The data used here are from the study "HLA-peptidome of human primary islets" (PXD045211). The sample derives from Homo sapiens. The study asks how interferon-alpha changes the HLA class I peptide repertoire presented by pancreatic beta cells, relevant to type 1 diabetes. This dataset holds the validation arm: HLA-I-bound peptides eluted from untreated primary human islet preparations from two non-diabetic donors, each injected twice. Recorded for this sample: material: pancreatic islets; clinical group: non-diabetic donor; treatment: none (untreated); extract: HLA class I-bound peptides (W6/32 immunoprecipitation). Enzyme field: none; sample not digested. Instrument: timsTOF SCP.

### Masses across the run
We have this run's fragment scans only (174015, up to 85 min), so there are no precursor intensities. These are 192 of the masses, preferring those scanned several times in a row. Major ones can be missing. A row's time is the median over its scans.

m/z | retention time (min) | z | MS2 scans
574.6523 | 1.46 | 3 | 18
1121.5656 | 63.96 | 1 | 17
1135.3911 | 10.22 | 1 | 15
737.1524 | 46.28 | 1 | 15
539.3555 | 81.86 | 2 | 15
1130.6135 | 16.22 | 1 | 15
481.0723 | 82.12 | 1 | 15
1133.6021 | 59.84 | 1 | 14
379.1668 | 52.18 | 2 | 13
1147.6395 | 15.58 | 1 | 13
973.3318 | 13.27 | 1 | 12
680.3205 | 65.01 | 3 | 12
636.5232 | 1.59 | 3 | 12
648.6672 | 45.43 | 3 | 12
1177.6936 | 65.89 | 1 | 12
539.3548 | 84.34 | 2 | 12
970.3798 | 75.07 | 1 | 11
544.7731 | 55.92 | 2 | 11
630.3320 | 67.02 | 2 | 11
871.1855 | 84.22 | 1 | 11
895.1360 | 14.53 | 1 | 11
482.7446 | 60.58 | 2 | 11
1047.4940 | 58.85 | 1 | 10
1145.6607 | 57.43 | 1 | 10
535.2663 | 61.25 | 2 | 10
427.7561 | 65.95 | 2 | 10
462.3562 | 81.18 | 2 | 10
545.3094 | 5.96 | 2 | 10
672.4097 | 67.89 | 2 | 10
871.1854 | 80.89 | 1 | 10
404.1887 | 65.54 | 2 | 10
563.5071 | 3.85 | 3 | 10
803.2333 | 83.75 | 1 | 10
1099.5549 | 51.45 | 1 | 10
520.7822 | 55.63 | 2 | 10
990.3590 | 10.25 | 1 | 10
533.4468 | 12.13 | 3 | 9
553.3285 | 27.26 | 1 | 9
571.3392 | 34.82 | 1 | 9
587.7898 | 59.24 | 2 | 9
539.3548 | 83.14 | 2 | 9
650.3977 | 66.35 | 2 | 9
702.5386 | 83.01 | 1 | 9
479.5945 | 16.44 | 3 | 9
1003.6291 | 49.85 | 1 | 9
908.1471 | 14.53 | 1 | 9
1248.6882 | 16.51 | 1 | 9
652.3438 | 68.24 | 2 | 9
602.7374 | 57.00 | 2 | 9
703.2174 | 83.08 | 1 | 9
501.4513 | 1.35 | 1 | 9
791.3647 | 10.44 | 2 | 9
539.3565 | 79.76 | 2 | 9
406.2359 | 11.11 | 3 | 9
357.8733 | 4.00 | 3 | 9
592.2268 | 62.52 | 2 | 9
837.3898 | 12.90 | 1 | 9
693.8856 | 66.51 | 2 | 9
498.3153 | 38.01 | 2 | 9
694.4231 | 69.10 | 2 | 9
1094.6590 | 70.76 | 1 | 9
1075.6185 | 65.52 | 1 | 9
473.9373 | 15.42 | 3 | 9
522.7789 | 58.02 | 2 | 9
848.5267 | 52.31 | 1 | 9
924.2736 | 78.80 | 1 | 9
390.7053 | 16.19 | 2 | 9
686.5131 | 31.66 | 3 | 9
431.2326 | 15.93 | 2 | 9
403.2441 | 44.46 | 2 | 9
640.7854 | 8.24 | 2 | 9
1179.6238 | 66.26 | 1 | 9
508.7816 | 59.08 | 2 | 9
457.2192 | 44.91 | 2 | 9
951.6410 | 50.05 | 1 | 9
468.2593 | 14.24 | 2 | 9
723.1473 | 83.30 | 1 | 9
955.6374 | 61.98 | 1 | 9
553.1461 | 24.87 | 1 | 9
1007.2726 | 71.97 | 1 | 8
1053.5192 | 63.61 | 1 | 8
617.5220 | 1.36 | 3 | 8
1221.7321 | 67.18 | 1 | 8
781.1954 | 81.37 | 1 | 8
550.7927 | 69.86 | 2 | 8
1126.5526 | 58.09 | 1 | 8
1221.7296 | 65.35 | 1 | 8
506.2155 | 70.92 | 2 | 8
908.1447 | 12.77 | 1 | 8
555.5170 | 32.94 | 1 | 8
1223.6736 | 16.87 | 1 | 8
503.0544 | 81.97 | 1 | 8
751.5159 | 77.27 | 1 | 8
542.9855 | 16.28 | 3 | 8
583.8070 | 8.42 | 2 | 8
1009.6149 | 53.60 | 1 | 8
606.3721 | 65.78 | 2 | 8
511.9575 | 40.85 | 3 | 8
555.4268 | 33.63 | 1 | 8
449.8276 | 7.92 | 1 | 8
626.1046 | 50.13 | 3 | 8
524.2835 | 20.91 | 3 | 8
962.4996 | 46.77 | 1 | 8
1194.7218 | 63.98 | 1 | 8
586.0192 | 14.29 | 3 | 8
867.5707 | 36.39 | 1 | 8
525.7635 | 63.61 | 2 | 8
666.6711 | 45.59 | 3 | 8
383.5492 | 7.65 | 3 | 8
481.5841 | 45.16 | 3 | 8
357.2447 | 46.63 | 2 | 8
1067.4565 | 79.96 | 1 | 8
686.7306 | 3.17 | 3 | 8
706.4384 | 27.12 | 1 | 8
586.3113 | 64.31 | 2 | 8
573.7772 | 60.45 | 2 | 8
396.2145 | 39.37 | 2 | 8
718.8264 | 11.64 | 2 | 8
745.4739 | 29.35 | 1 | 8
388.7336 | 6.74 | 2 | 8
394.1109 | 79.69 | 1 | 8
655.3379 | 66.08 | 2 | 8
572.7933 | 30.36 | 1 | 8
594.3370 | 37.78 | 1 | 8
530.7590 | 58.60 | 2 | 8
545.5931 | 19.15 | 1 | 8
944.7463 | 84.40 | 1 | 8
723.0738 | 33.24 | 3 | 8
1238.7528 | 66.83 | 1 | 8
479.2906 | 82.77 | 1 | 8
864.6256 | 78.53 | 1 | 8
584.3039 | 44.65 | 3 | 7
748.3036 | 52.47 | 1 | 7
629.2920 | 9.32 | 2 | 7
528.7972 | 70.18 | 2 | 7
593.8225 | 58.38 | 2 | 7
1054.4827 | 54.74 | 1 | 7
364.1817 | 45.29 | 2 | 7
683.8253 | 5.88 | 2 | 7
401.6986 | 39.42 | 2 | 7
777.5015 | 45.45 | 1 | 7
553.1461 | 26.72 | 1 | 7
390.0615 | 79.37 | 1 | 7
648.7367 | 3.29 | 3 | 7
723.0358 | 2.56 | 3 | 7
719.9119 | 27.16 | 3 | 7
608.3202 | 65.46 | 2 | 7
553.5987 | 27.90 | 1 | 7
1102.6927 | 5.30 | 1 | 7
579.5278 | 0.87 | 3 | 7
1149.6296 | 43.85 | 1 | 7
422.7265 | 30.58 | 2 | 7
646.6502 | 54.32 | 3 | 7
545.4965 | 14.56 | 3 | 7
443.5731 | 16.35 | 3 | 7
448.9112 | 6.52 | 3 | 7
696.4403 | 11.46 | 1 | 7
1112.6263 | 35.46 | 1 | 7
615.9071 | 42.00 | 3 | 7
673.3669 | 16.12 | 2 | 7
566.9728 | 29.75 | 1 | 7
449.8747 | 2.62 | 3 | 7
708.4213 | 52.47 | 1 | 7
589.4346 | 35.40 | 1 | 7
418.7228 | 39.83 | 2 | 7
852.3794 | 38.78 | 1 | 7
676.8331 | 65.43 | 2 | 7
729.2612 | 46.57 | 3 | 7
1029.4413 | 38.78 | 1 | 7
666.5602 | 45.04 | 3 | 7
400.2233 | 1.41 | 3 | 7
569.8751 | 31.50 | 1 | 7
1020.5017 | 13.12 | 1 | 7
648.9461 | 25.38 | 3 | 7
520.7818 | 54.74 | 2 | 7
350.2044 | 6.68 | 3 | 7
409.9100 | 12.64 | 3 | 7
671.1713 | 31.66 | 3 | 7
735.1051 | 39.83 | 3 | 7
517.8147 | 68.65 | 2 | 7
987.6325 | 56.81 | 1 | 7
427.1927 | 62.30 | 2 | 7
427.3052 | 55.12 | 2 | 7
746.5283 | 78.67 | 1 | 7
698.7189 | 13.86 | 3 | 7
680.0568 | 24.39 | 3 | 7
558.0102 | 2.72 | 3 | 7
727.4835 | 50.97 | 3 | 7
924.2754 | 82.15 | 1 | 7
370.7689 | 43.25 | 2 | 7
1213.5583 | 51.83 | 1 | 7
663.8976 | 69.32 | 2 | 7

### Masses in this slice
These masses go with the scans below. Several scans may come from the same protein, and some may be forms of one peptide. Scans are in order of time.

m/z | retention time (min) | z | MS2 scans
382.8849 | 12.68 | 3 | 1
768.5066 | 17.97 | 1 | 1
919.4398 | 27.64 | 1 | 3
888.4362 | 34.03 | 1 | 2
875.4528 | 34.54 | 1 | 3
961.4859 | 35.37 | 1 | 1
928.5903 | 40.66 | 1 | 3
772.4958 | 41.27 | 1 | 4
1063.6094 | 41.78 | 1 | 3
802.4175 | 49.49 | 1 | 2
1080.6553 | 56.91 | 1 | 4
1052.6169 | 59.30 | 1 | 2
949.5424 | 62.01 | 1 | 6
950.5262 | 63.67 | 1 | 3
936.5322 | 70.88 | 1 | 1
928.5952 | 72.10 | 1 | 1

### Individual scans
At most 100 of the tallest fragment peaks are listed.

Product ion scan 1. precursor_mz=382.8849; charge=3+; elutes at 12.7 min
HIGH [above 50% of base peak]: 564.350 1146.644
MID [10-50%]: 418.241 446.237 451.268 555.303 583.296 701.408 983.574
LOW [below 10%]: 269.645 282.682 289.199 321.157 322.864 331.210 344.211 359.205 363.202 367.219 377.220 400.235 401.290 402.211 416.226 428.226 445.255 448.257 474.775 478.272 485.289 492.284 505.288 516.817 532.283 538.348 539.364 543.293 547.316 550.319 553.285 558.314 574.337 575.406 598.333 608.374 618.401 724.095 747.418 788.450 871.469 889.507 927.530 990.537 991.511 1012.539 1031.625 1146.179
Peak labels:
y3: 451.268
y4: 564.350
y4++: 282.682
y5: 701.408
y6: 788.450
y7: 889.507
y7++: 445.255
y8: 990.537
b3: 359.205
b4: 446.237
b5: 583.296
y2-NH3: 321.157
y4-NH3: 547.316
y7-H2O: 871.469
b4-H2O: 428.226
b8-NH3++: 474.775
a3: 331.210
a4: 418.241
a5: 555.303
prec-NH3+++: 377.220
prec: 1146.644
Match: RTTSHLLRY
P(correct): 0.99

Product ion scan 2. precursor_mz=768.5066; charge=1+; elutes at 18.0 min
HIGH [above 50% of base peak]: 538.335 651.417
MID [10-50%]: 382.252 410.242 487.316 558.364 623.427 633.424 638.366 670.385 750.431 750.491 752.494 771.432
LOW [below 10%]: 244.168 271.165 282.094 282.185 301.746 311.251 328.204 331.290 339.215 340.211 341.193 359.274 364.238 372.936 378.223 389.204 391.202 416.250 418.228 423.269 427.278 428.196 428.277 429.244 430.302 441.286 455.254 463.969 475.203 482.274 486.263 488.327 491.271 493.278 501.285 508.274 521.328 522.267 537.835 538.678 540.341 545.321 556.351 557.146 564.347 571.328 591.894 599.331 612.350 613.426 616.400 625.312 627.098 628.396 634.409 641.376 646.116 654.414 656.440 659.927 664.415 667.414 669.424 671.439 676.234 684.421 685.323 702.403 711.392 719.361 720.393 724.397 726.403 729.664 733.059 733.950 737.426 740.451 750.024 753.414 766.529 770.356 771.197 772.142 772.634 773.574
Peak labels:
y3: 359.274
y4: 430.302
y5: 487.316
y6: 558.364
y7: 671.439
b3: 282.185
b4: 339.215
b5: 410.242
b6: 538.335
b7: 651.417
y7-NH3: 654.414
b6-NH3: 521.328
b7-H2O: 633.424
b7-NH3: 634.409
a5: 382.252
a7: 623.427
prec-H2O: 750.491
internal AGAK: 328.204
y5 isotope: 488.327
Match: PLAGAKIV
P(correct): 0.99

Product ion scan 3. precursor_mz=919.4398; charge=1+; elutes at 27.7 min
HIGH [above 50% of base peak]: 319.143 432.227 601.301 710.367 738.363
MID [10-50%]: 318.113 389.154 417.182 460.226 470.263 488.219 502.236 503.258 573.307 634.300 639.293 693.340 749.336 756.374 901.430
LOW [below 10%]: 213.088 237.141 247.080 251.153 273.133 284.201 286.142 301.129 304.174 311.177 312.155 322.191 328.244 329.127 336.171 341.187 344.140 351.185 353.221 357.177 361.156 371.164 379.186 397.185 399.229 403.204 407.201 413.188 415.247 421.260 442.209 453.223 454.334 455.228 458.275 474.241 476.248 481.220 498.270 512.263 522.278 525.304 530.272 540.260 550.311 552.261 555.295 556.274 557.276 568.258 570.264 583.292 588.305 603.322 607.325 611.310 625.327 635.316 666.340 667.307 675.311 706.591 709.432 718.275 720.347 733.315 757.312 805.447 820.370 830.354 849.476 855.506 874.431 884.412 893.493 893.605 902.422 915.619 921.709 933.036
Peak labels:
y2: 319.143
y3: 432.227
y4: 503.258
y5: 634.300
y6: 749.336
y7: 820.370
b3: 286.142
b4: 417.182
b5: 488.219
b6: 601.301
b7: 738.363
y2-H2O: 301.129
b6-H2O: 583.292
b7-H2O: 720.347
a5: 460.226
a6: 573.307
a7: 710.367
prec-H2O: 901.430
prec-NH3: 902.422
internal DM: 247.080
internal LH: 251.153
internal ADM: 318.113
internal ALH: 322.191
internal ADMA: 389.154
internal MALH: 453.223
Match: VADMALHY
P(correct): 0.99

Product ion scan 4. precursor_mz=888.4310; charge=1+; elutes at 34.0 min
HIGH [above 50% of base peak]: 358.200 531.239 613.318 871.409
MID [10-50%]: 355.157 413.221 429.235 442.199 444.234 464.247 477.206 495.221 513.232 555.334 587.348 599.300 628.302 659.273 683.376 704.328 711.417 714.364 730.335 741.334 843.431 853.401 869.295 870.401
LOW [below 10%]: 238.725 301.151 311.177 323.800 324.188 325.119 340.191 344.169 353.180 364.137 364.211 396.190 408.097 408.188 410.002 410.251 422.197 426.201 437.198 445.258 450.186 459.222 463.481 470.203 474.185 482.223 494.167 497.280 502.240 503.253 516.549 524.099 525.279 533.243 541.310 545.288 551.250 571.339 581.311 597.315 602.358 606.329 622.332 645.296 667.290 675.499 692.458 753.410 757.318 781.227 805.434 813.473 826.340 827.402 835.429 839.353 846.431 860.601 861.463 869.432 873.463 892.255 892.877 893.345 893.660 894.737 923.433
Peak labels:
y3: 358.200
y4: 429.235
y6: 613.318
y7: 714.364
b6: 531.239
b7: 628.302
y3-H2O: 340.191
b4-H2O: 355.157
b5-H2O: 442.199
b6-H2O: 513.232
a6: 503.253
prec-H2O: 870.401
prec-NH3: 871.409
internal PSAP: 353.180
internal PSAPE: 482.223
Match: SSTPSAPEL
P(correct): 0.90

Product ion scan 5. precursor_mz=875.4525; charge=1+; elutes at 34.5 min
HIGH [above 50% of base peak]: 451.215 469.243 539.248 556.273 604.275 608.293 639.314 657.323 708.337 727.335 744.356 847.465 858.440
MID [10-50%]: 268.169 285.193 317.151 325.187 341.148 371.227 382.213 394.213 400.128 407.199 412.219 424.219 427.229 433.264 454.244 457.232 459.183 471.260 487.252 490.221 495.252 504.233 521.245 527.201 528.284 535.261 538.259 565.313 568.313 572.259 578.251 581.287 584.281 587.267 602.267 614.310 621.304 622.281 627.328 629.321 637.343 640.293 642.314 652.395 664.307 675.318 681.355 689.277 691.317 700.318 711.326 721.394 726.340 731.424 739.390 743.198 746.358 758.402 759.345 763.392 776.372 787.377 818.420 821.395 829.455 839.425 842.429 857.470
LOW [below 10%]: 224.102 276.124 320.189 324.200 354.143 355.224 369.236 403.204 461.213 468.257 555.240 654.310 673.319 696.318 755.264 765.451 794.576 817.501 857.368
Peak labels:
y3: 320.189
y4: 407.199
y6: 608.293
y7: 721.394
y8: 818.420
b3: 268.169
b4: 382.213
b5: 469.243
b6: 556.273
b7: 657.323
b8: 744.356
b5-H2O: 451.215
b6-H2O: 538.259
b6-NH3: 539.248
b7-H2O: 639.314
b7-NH3: 640.293
b8-H2O: 726.340
b8-NH3: 727.335
a6: 528.284
a7: 629.321
prec-H2O: 857.470
prec-NH3: 858.440
internal SST: 276.124
internal PLN: 325.187
internal PLNS: 412.219
Match: GPLNSSTSL
P(correct): 0.99

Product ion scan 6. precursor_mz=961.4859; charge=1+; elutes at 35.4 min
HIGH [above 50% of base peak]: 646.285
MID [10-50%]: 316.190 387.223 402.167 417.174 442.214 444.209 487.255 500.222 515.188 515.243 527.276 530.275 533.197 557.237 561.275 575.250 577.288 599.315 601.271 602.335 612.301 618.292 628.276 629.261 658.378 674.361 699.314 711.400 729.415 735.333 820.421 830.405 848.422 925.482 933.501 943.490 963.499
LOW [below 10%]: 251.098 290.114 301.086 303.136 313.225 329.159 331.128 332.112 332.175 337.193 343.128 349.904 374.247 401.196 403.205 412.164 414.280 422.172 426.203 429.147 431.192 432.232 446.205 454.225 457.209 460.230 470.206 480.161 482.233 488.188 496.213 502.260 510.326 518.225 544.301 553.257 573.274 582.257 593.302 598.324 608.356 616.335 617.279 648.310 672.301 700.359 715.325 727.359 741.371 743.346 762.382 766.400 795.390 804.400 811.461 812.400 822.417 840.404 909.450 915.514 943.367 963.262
Peak labels:
y3: 316.190
y4: 387.223
y5: 502.260
y8: 830.405
b3: 332.175
b4: 460.230
b5: 575.250
b6: 646.285
b7: 743.346
y6-H2O: 612.301
y7-H2O: 699.314
y8-H2O: 812.400
b4-H2O: 442.214
b5-H2O: 557.237
b6-H2O: 628.276
b6-NH3: 629.261
a4: 432.232
a6: 618.292
prec-H2O: 943.490
internal SQD: 331.128
internal SQDA: 402.167
internal LSQD: 444.209
Match: MLSQDAPTV
P(correct): 0.99

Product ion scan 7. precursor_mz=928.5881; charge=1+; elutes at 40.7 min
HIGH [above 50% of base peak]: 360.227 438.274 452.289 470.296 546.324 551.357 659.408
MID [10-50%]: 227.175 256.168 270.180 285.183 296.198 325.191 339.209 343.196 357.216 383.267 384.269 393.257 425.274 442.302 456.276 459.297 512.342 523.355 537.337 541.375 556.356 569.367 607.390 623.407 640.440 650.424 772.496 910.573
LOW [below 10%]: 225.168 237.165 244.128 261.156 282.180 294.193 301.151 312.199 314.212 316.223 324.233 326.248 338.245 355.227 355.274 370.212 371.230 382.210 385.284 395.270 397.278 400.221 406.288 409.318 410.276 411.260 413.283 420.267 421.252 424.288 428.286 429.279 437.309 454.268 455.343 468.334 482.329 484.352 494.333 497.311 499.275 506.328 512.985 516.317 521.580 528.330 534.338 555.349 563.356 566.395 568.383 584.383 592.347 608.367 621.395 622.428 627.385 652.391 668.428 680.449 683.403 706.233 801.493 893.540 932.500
Peak labels:
y3: 261.156
y4: 360.227
y5: 459.297
y6: 546.324
y7: 659.408
y8: 772.496
b3: 270.180
b4: 383.267
b5: 470.296
b6: 569.367
b7: 668.428
b5-H2O: 452.289
b6-H2O: 551.357
b7-H2O: 650.424
a4: 355.274
a5: 442.302
a6: 541.375
a7: 640.440
prec-H2O: 910.573
internal LL: 227.175
internal VVG: 256.168
internal LLS-H2O: 296.198
internal LLS: 314.212
internal VLL: 326.248
internal SVVG: 343.196
internal VLLS: 413.283
Match: GVLLSVVGGK
P(correct): 0.99

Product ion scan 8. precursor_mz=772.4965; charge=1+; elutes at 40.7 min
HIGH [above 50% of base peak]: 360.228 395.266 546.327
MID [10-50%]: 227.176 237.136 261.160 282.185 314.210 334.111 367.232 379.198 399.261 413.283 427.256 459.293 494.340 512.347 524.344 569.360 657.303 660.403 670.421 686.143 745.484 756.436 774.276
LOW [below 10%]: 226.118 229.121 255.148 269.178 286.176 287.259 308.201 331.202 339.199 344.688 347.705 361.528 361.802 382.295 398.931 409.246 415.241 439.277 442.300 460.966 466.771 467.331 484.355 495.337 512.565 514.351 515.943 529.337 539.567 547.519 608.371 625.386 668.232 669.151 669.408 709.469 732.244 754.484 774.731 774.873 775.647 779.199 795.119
Relative to scan 7, the neutral mass is about 156.09 Da lighter. Recurring here: scan 7's y3, y4, y5 and y6. Shifted by that mass: scan 7's b4 to 227.176 (b2 here), b5 to 314.210 (b3 here), b6 to 413.283 (b4 here), b7 to 512.347 (b5 here).
Peak labels:
y3: 261.160
y4: 360.228
y5: 459.293
y6: 546.327
b2: 227.176
b3: 314.210
b4: 413.283
b5: 512.347
b6: 569.360
b4-H2O: 395.266
b5-H2O: 494.340
b7-H2O: 608.371
a5: 484.355
prec-H2O: 754.484
internal SVV: 286.176
internal LSVV: 399.261
b5-H2O isotope: 495.337
Match: LLSVVGGK
P(correct): 0.99

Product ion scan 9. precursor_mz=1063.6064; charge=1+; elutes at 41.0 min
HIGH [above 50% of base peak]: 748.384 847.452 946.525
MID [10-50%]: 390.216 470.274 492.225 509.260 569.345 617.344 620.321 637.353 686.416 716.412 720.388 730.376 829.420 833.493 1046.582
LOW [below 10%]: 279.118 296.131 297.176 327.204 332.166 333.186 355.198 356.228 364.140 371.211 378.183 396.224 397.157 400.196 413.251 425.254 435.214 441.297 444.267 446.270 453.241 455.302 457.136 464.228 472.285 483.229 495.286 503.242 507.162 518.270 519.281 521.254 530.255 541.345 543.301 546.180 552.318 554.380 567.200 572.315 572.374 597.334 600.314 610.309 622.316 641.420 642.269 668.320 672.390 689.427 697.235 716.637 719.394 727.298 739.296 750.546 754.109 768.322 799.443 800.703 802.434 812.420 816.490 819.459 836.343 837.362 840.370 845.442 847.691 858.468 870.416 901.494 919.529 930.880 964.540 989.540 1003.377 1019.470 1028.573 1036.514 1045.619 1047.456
Peak labels:
y4: 444.267
y5: 572.374
y7: 686.416
y8: 833.493
y9: 964.540
b3: 378.183
b4: 435.214
b5: 492.225
b6: 620.321
b7: 748.384
b8: 847.452
b9: 946.525
b7-H2O: 730.376
b8-H2O: 829.420
a5: 464.228
a7: 720.388
a8: 819.459
prec-H2O: 1045.619
prec-NH3: 1046.582
internal MF: 279.118
internal QVV: 327.204
internal KQV: 356.228
internal FGGK: 390.216
internal GKQV: 413.251
internal KQVV: 455.302
Match: VMFGGKQVVV
P(correct): 0.99

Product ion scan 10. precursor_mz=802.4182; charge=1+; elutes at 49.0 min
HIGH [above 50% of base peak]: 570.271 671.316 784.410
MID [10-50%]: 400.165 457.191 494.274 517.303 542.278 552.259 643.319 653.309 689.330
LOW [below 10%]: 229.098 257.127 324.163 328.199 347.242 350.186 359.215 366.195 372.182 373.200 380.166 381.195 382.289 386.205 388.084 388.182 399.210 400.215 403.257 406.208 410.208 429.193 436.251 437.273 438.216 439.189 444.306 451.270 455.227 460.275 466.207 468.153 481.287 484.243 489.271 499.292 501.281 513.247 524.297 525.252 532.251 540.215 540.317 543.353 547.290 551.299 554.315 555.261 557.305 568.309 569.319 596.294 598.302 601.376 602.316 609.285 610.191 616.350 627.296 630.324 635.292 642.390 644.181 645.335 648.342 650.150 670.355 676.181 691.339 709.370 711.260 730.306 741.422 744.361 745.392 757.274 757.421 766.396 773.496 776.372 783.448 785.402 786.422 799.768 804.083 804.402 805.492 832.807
Peak labels:
y4: 403.257
y5: 460.275
y6: 517.303
y7: 648.342
y8: 745.392
b5: 400.165
b6: 457.191
b7: 570.271
b8: 671.316
y6-H2O: 499.292
y7-H2O: 630.324
b7-H2O: 552.259
b8-H2O: 653.309
a6: 429.193
a7: 542.278
a8: 643.319
prec-H2O: 784.410
prec-NH3: 785.402
internal PM: 229.098
internal PMGGGL: 513.247
Match: GPMGGGLTL
P(correct): 0.99

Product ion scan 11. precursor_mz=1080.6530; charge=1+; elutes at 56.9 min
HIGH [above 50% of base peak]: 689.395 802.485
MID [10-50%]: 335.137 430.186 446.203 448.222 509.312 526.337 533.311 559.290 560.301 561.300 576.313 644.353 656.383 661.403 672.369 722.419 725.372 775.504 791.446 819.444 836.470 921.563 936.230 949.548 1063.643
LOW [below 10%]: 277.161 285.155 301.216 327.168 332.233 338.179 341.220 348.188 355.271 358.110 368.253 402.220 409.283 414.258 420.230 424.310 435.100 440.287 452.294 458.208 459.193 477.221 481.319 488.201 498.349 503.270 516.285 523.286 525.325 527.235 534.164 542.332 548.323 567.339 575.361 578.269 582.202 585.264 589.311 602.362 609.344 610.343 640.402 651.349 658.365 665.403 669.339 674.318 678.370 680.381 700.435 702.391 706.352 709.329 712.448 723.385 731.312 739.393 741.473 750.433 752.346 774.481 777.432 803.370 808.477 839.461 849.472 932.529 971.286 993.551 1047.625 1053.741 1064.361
Peak labels:
y7: 839.461
b3: 355.271
b5: 526.337
b6: 689.395
b7: 802.485
b8: 949.548
b4-NH3: 452.294
b5-NH3: 509.312
b6-NH3: 672.369
b8-NH3: 932.529
a6: 661.403
a7: 774.481
a8: 921.563
prec-NH3: 1063.643
internal ING: 285.155
internal NGY: 335.137
internal IIN: 341.220
internal INGY: 448.222
Match: KIINGYIFL
P(correct): 0.95

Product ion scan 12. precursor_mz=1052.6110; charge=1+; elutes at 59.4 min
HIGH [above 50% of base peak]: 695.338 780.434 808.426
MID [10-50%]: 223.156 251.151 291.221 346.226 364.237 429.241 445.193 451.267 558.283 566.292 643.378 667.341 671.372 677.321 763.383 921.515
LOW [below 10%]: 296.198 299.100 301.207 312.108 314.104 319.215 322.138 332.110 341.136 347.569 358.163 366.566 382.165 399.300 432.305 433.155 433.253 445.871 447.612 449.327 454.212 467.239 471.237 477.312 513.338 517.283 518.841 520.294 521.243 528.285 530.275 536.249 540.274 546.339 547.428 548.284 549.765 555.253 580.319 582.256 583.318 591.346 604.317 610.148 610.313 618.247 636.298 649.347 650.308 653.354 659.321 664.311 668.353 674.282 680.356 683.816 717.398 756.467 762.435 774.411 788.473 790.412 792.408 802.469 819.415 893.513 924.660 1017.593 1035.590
Peak labels:
y7: 802.469
b2: 251.151
b3: 364.237
b4: 451.267
b5: 566.292
b6: 695.338
b7: 808.426
b8: 921.515
y6-H2O: 671.372
b4-H2O: 433.253
b5-H2O: 548.284
b6-H2O: 677.321
b7-H2O: 790.412
a2: 223.156
a6: 667.341
a7: 780.434
a8: 893.513
prec-NH3: 1035.590
internal SDE-H2O: 314.104
internal SDE: 332.110
internal DEL: 358.163
internal LLSD: 429.241
internal LSDE: 445.193
a6 isotope: 668.353
Match: HLLSDELLL
P(correct): 0.99

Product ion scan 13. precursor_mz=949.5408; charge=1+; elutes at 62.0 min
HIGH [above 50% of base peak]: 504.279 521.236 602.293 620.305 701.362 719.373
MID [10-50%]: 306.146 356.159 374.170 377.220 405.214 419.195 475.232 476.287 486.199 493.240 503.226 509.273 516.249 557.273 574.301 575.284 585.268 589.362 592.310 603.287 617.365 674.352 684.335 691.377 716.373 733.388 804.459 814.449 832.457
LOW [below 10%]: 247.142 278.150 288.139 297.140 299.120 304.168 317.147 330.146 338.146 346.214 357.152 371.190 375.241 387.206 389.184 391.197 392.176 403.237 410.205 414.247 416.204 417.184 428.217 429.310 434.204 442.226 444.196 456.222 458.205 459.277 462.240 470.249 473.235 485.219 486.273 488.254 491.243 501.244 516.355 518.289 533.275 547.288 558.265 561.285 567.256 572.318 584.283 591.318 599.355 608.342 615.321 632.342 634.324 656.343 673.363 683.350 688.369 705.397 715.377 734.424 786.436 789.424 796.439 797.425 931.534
Peak labels:
y4: 429.310
b3: 317.147
b4: 374.170
b5: 521.236
b6: 620.305
b7: 719.373
b8: 832.457
b4-H2O: 356.159
b5-H2O: 503.226
b6-H2O: 602.293
b7-H2O: 701.362
b8-H2O: 814.449
a5: 493.240
a6: 592.310
a7: 691.377
a8: 804.459
prec-H2O: 931.534
internal TGF-H2O: 288.139
internal GFV: 304.168
internal TGF: 306.146
internal FVV: 346.214
internal GFVV: 403.237
internal TGFV: 405.214
internal QTGF: 434.204
b6-H2O isotope: 603.287
Match: SQTGFVVLV
P(correct): 0.95

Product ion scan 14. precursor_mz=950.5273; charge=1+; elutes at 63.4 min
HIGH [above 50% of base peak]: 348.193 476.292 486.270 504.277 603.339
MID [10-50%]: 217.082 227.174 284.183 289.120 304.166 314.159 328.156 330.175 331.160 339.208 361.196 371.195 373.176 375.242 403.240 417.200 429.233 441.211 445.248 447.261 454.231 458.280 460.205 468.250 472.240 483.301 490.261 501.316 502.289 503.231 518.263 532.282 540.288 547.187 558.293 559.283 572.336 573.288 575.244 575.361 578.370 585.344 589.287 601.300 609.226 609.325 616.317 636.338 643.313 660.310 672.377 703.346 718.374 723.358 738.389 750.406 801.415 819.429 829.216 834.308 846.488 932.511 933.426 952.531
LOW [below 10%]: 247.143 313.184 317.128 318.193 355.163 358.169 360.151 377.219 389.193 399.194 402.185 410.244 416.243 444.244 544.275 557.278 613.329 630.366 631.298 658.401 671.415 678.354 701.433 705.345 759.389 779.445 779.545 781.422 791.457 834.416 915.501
Peak labels:
y7: 750.406
b3: 348.193
b4: 447.261
b5: 504.277
b6: 603.339
b7: 718.374
b8: 819.429
y4-H2O: 429.233
b5-H2O: 486.270
b6-H2O: 585.344
b8-H2O: 801.415
a5: 476.292
a6: 575.361
prec-H2O: 932.511
internal FVG: 304.166
internal VGVD: 371.195
internal GVDT: 373.176
internal FVGV: 403.240
Match: SLFVGVDTI
P(correct): 0.95

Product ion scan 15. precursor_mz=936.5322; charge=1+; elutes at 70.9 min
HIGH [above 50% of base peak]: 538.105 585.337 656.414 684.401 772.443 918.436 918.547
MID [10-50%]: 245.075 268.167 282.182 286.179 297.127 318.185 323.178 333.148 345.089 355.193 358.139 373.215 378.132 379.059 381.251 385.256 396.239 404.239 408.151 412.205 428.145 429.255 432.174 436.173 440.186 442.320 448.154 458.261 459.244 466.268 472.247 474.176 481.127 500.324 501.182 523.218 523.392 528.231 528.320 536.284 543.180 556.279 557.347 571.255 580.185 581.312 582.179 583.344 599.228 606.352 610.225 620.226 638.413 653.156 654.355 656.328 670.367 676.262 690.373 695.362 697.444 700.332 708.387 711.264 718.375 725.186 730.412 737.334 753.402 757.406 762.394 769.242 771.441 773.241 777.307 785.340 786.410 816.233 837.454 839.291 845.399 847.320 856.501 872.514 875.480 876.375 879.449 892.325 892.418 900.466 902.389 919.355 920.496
Peak labels:
y5: 556.279
y8: 837.454
b3: 268.167
b4: 381.251
b5: 528.320
b6: 585.337
b8: 771.441
a5: 500.324
a6: 557.347
Match: VPAIFGVSF
P(correct): 0.95

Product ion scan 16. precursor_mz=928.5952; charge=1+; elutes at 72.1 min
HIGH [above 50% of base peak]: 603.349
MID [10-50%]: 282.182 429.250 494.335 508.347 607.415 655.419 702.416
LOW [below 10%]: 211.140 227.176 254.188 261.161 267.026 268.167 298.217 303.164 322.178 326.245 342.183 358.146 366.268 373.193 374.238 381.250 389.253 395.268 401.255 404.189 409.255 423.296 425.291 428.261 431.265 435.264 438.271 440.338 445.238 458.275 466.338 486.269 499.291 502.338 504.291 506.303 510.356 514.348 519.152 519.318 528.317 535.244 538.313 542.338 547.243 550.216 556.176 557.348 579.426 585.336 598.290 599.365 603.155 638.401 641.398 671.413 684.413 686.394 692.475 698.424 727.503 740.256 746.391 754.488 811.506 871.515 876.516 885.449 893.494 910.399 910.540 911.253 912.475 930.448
Peak labels:
y3: 322.178
y4: 435.264
y5: 506.303
y6: 603.349
y7: 702.416
b2: 227.176
b3: 326.245
b4: 423.296
b5: 494.335
b6: 607.415
b7: 754.488
b8: 811.506
a5: 466.338
a6: 579.426
internal IF: 261.161
internal VPA: 268.167
internal PAI: 282.182
internal IVPA: 381.250
internal PAIF: 429.250
internal PAIFG: 486.269
Match: IIVPAIFGV
P(correct): 0.99

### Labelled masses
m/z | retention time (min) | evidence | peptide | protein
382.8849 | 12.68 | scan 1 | RTTSHLLRY | KMT2A
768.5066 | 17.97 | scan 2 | PLAGAKIV | AHCYL1 (or a close relative)
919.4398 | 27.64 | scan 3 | VADMALHY | CCT8
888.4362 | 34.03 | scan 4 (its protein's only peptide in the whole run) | SSTPSAPEL | PHKB (rests on one peptide)
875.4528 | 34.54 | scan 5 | GPLNSSTSL | KMT2A
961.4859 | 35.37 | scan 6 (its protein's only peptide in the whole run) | MLSQDAPTV | NBN (rests on one peptide)
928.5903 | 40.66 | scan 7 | GVLLSVVGGK | CLDN4
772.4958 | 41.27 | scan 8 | LLSVVGGK | CLDN4 (or a close relative)
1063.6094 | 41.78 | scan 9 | VMFGGKQVVV | AHCYL1
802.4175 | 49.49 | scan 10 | GPMGGGLTL | KMT2A
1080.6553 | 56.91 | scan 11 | KIINGYIFL | IPO11
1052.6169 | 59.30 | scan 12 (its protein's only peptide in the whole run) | HLLSDELLL | FBXL3 (rests on one peptide)
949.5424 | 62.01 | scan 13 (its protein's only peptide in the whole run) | SQTGFVVLV | CHI3L1 (rests on one peptide)
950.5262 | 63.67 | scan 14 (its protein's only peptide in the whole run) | SLFVGVDTI | CTRC (rests on one peptide)
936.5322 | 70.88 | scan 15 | VPAIFGVSF | GPAT4
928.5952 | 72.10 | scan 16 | IIVPAIFGV | GPAT4

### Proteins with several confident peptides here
- Scans 1, 5 and 10: 3 peptides of Histone-lysine N-methyltransferase 2A (KMT2A, Q03164). These scans cover residues 1655-1663, 2248-2256 and 3123-3131 of its 3969 residues.
- Scans 2 and 9: 2 peptides of S-adenosylhomocysteine hydrolase-like protein 1 (AHCYL1, O43865). These scans cover residues 142-149 and 307-316 of its 530 residues. 1 of the peptides could also come from a close relative.
- Scans 7 and 8: 2 peptides of Claudin-4 (CLDN4, O14493). These scans cover residues 94-103 of its 209 residues. 1 of the peptides could also come from a close relative.
- Scans 15 and 16: 2 peptides of Glycerol-3-phosphate acyltransferase 4 (GPAT4, Q86UL3). These scans cover residues 30-40 of its 456 residues.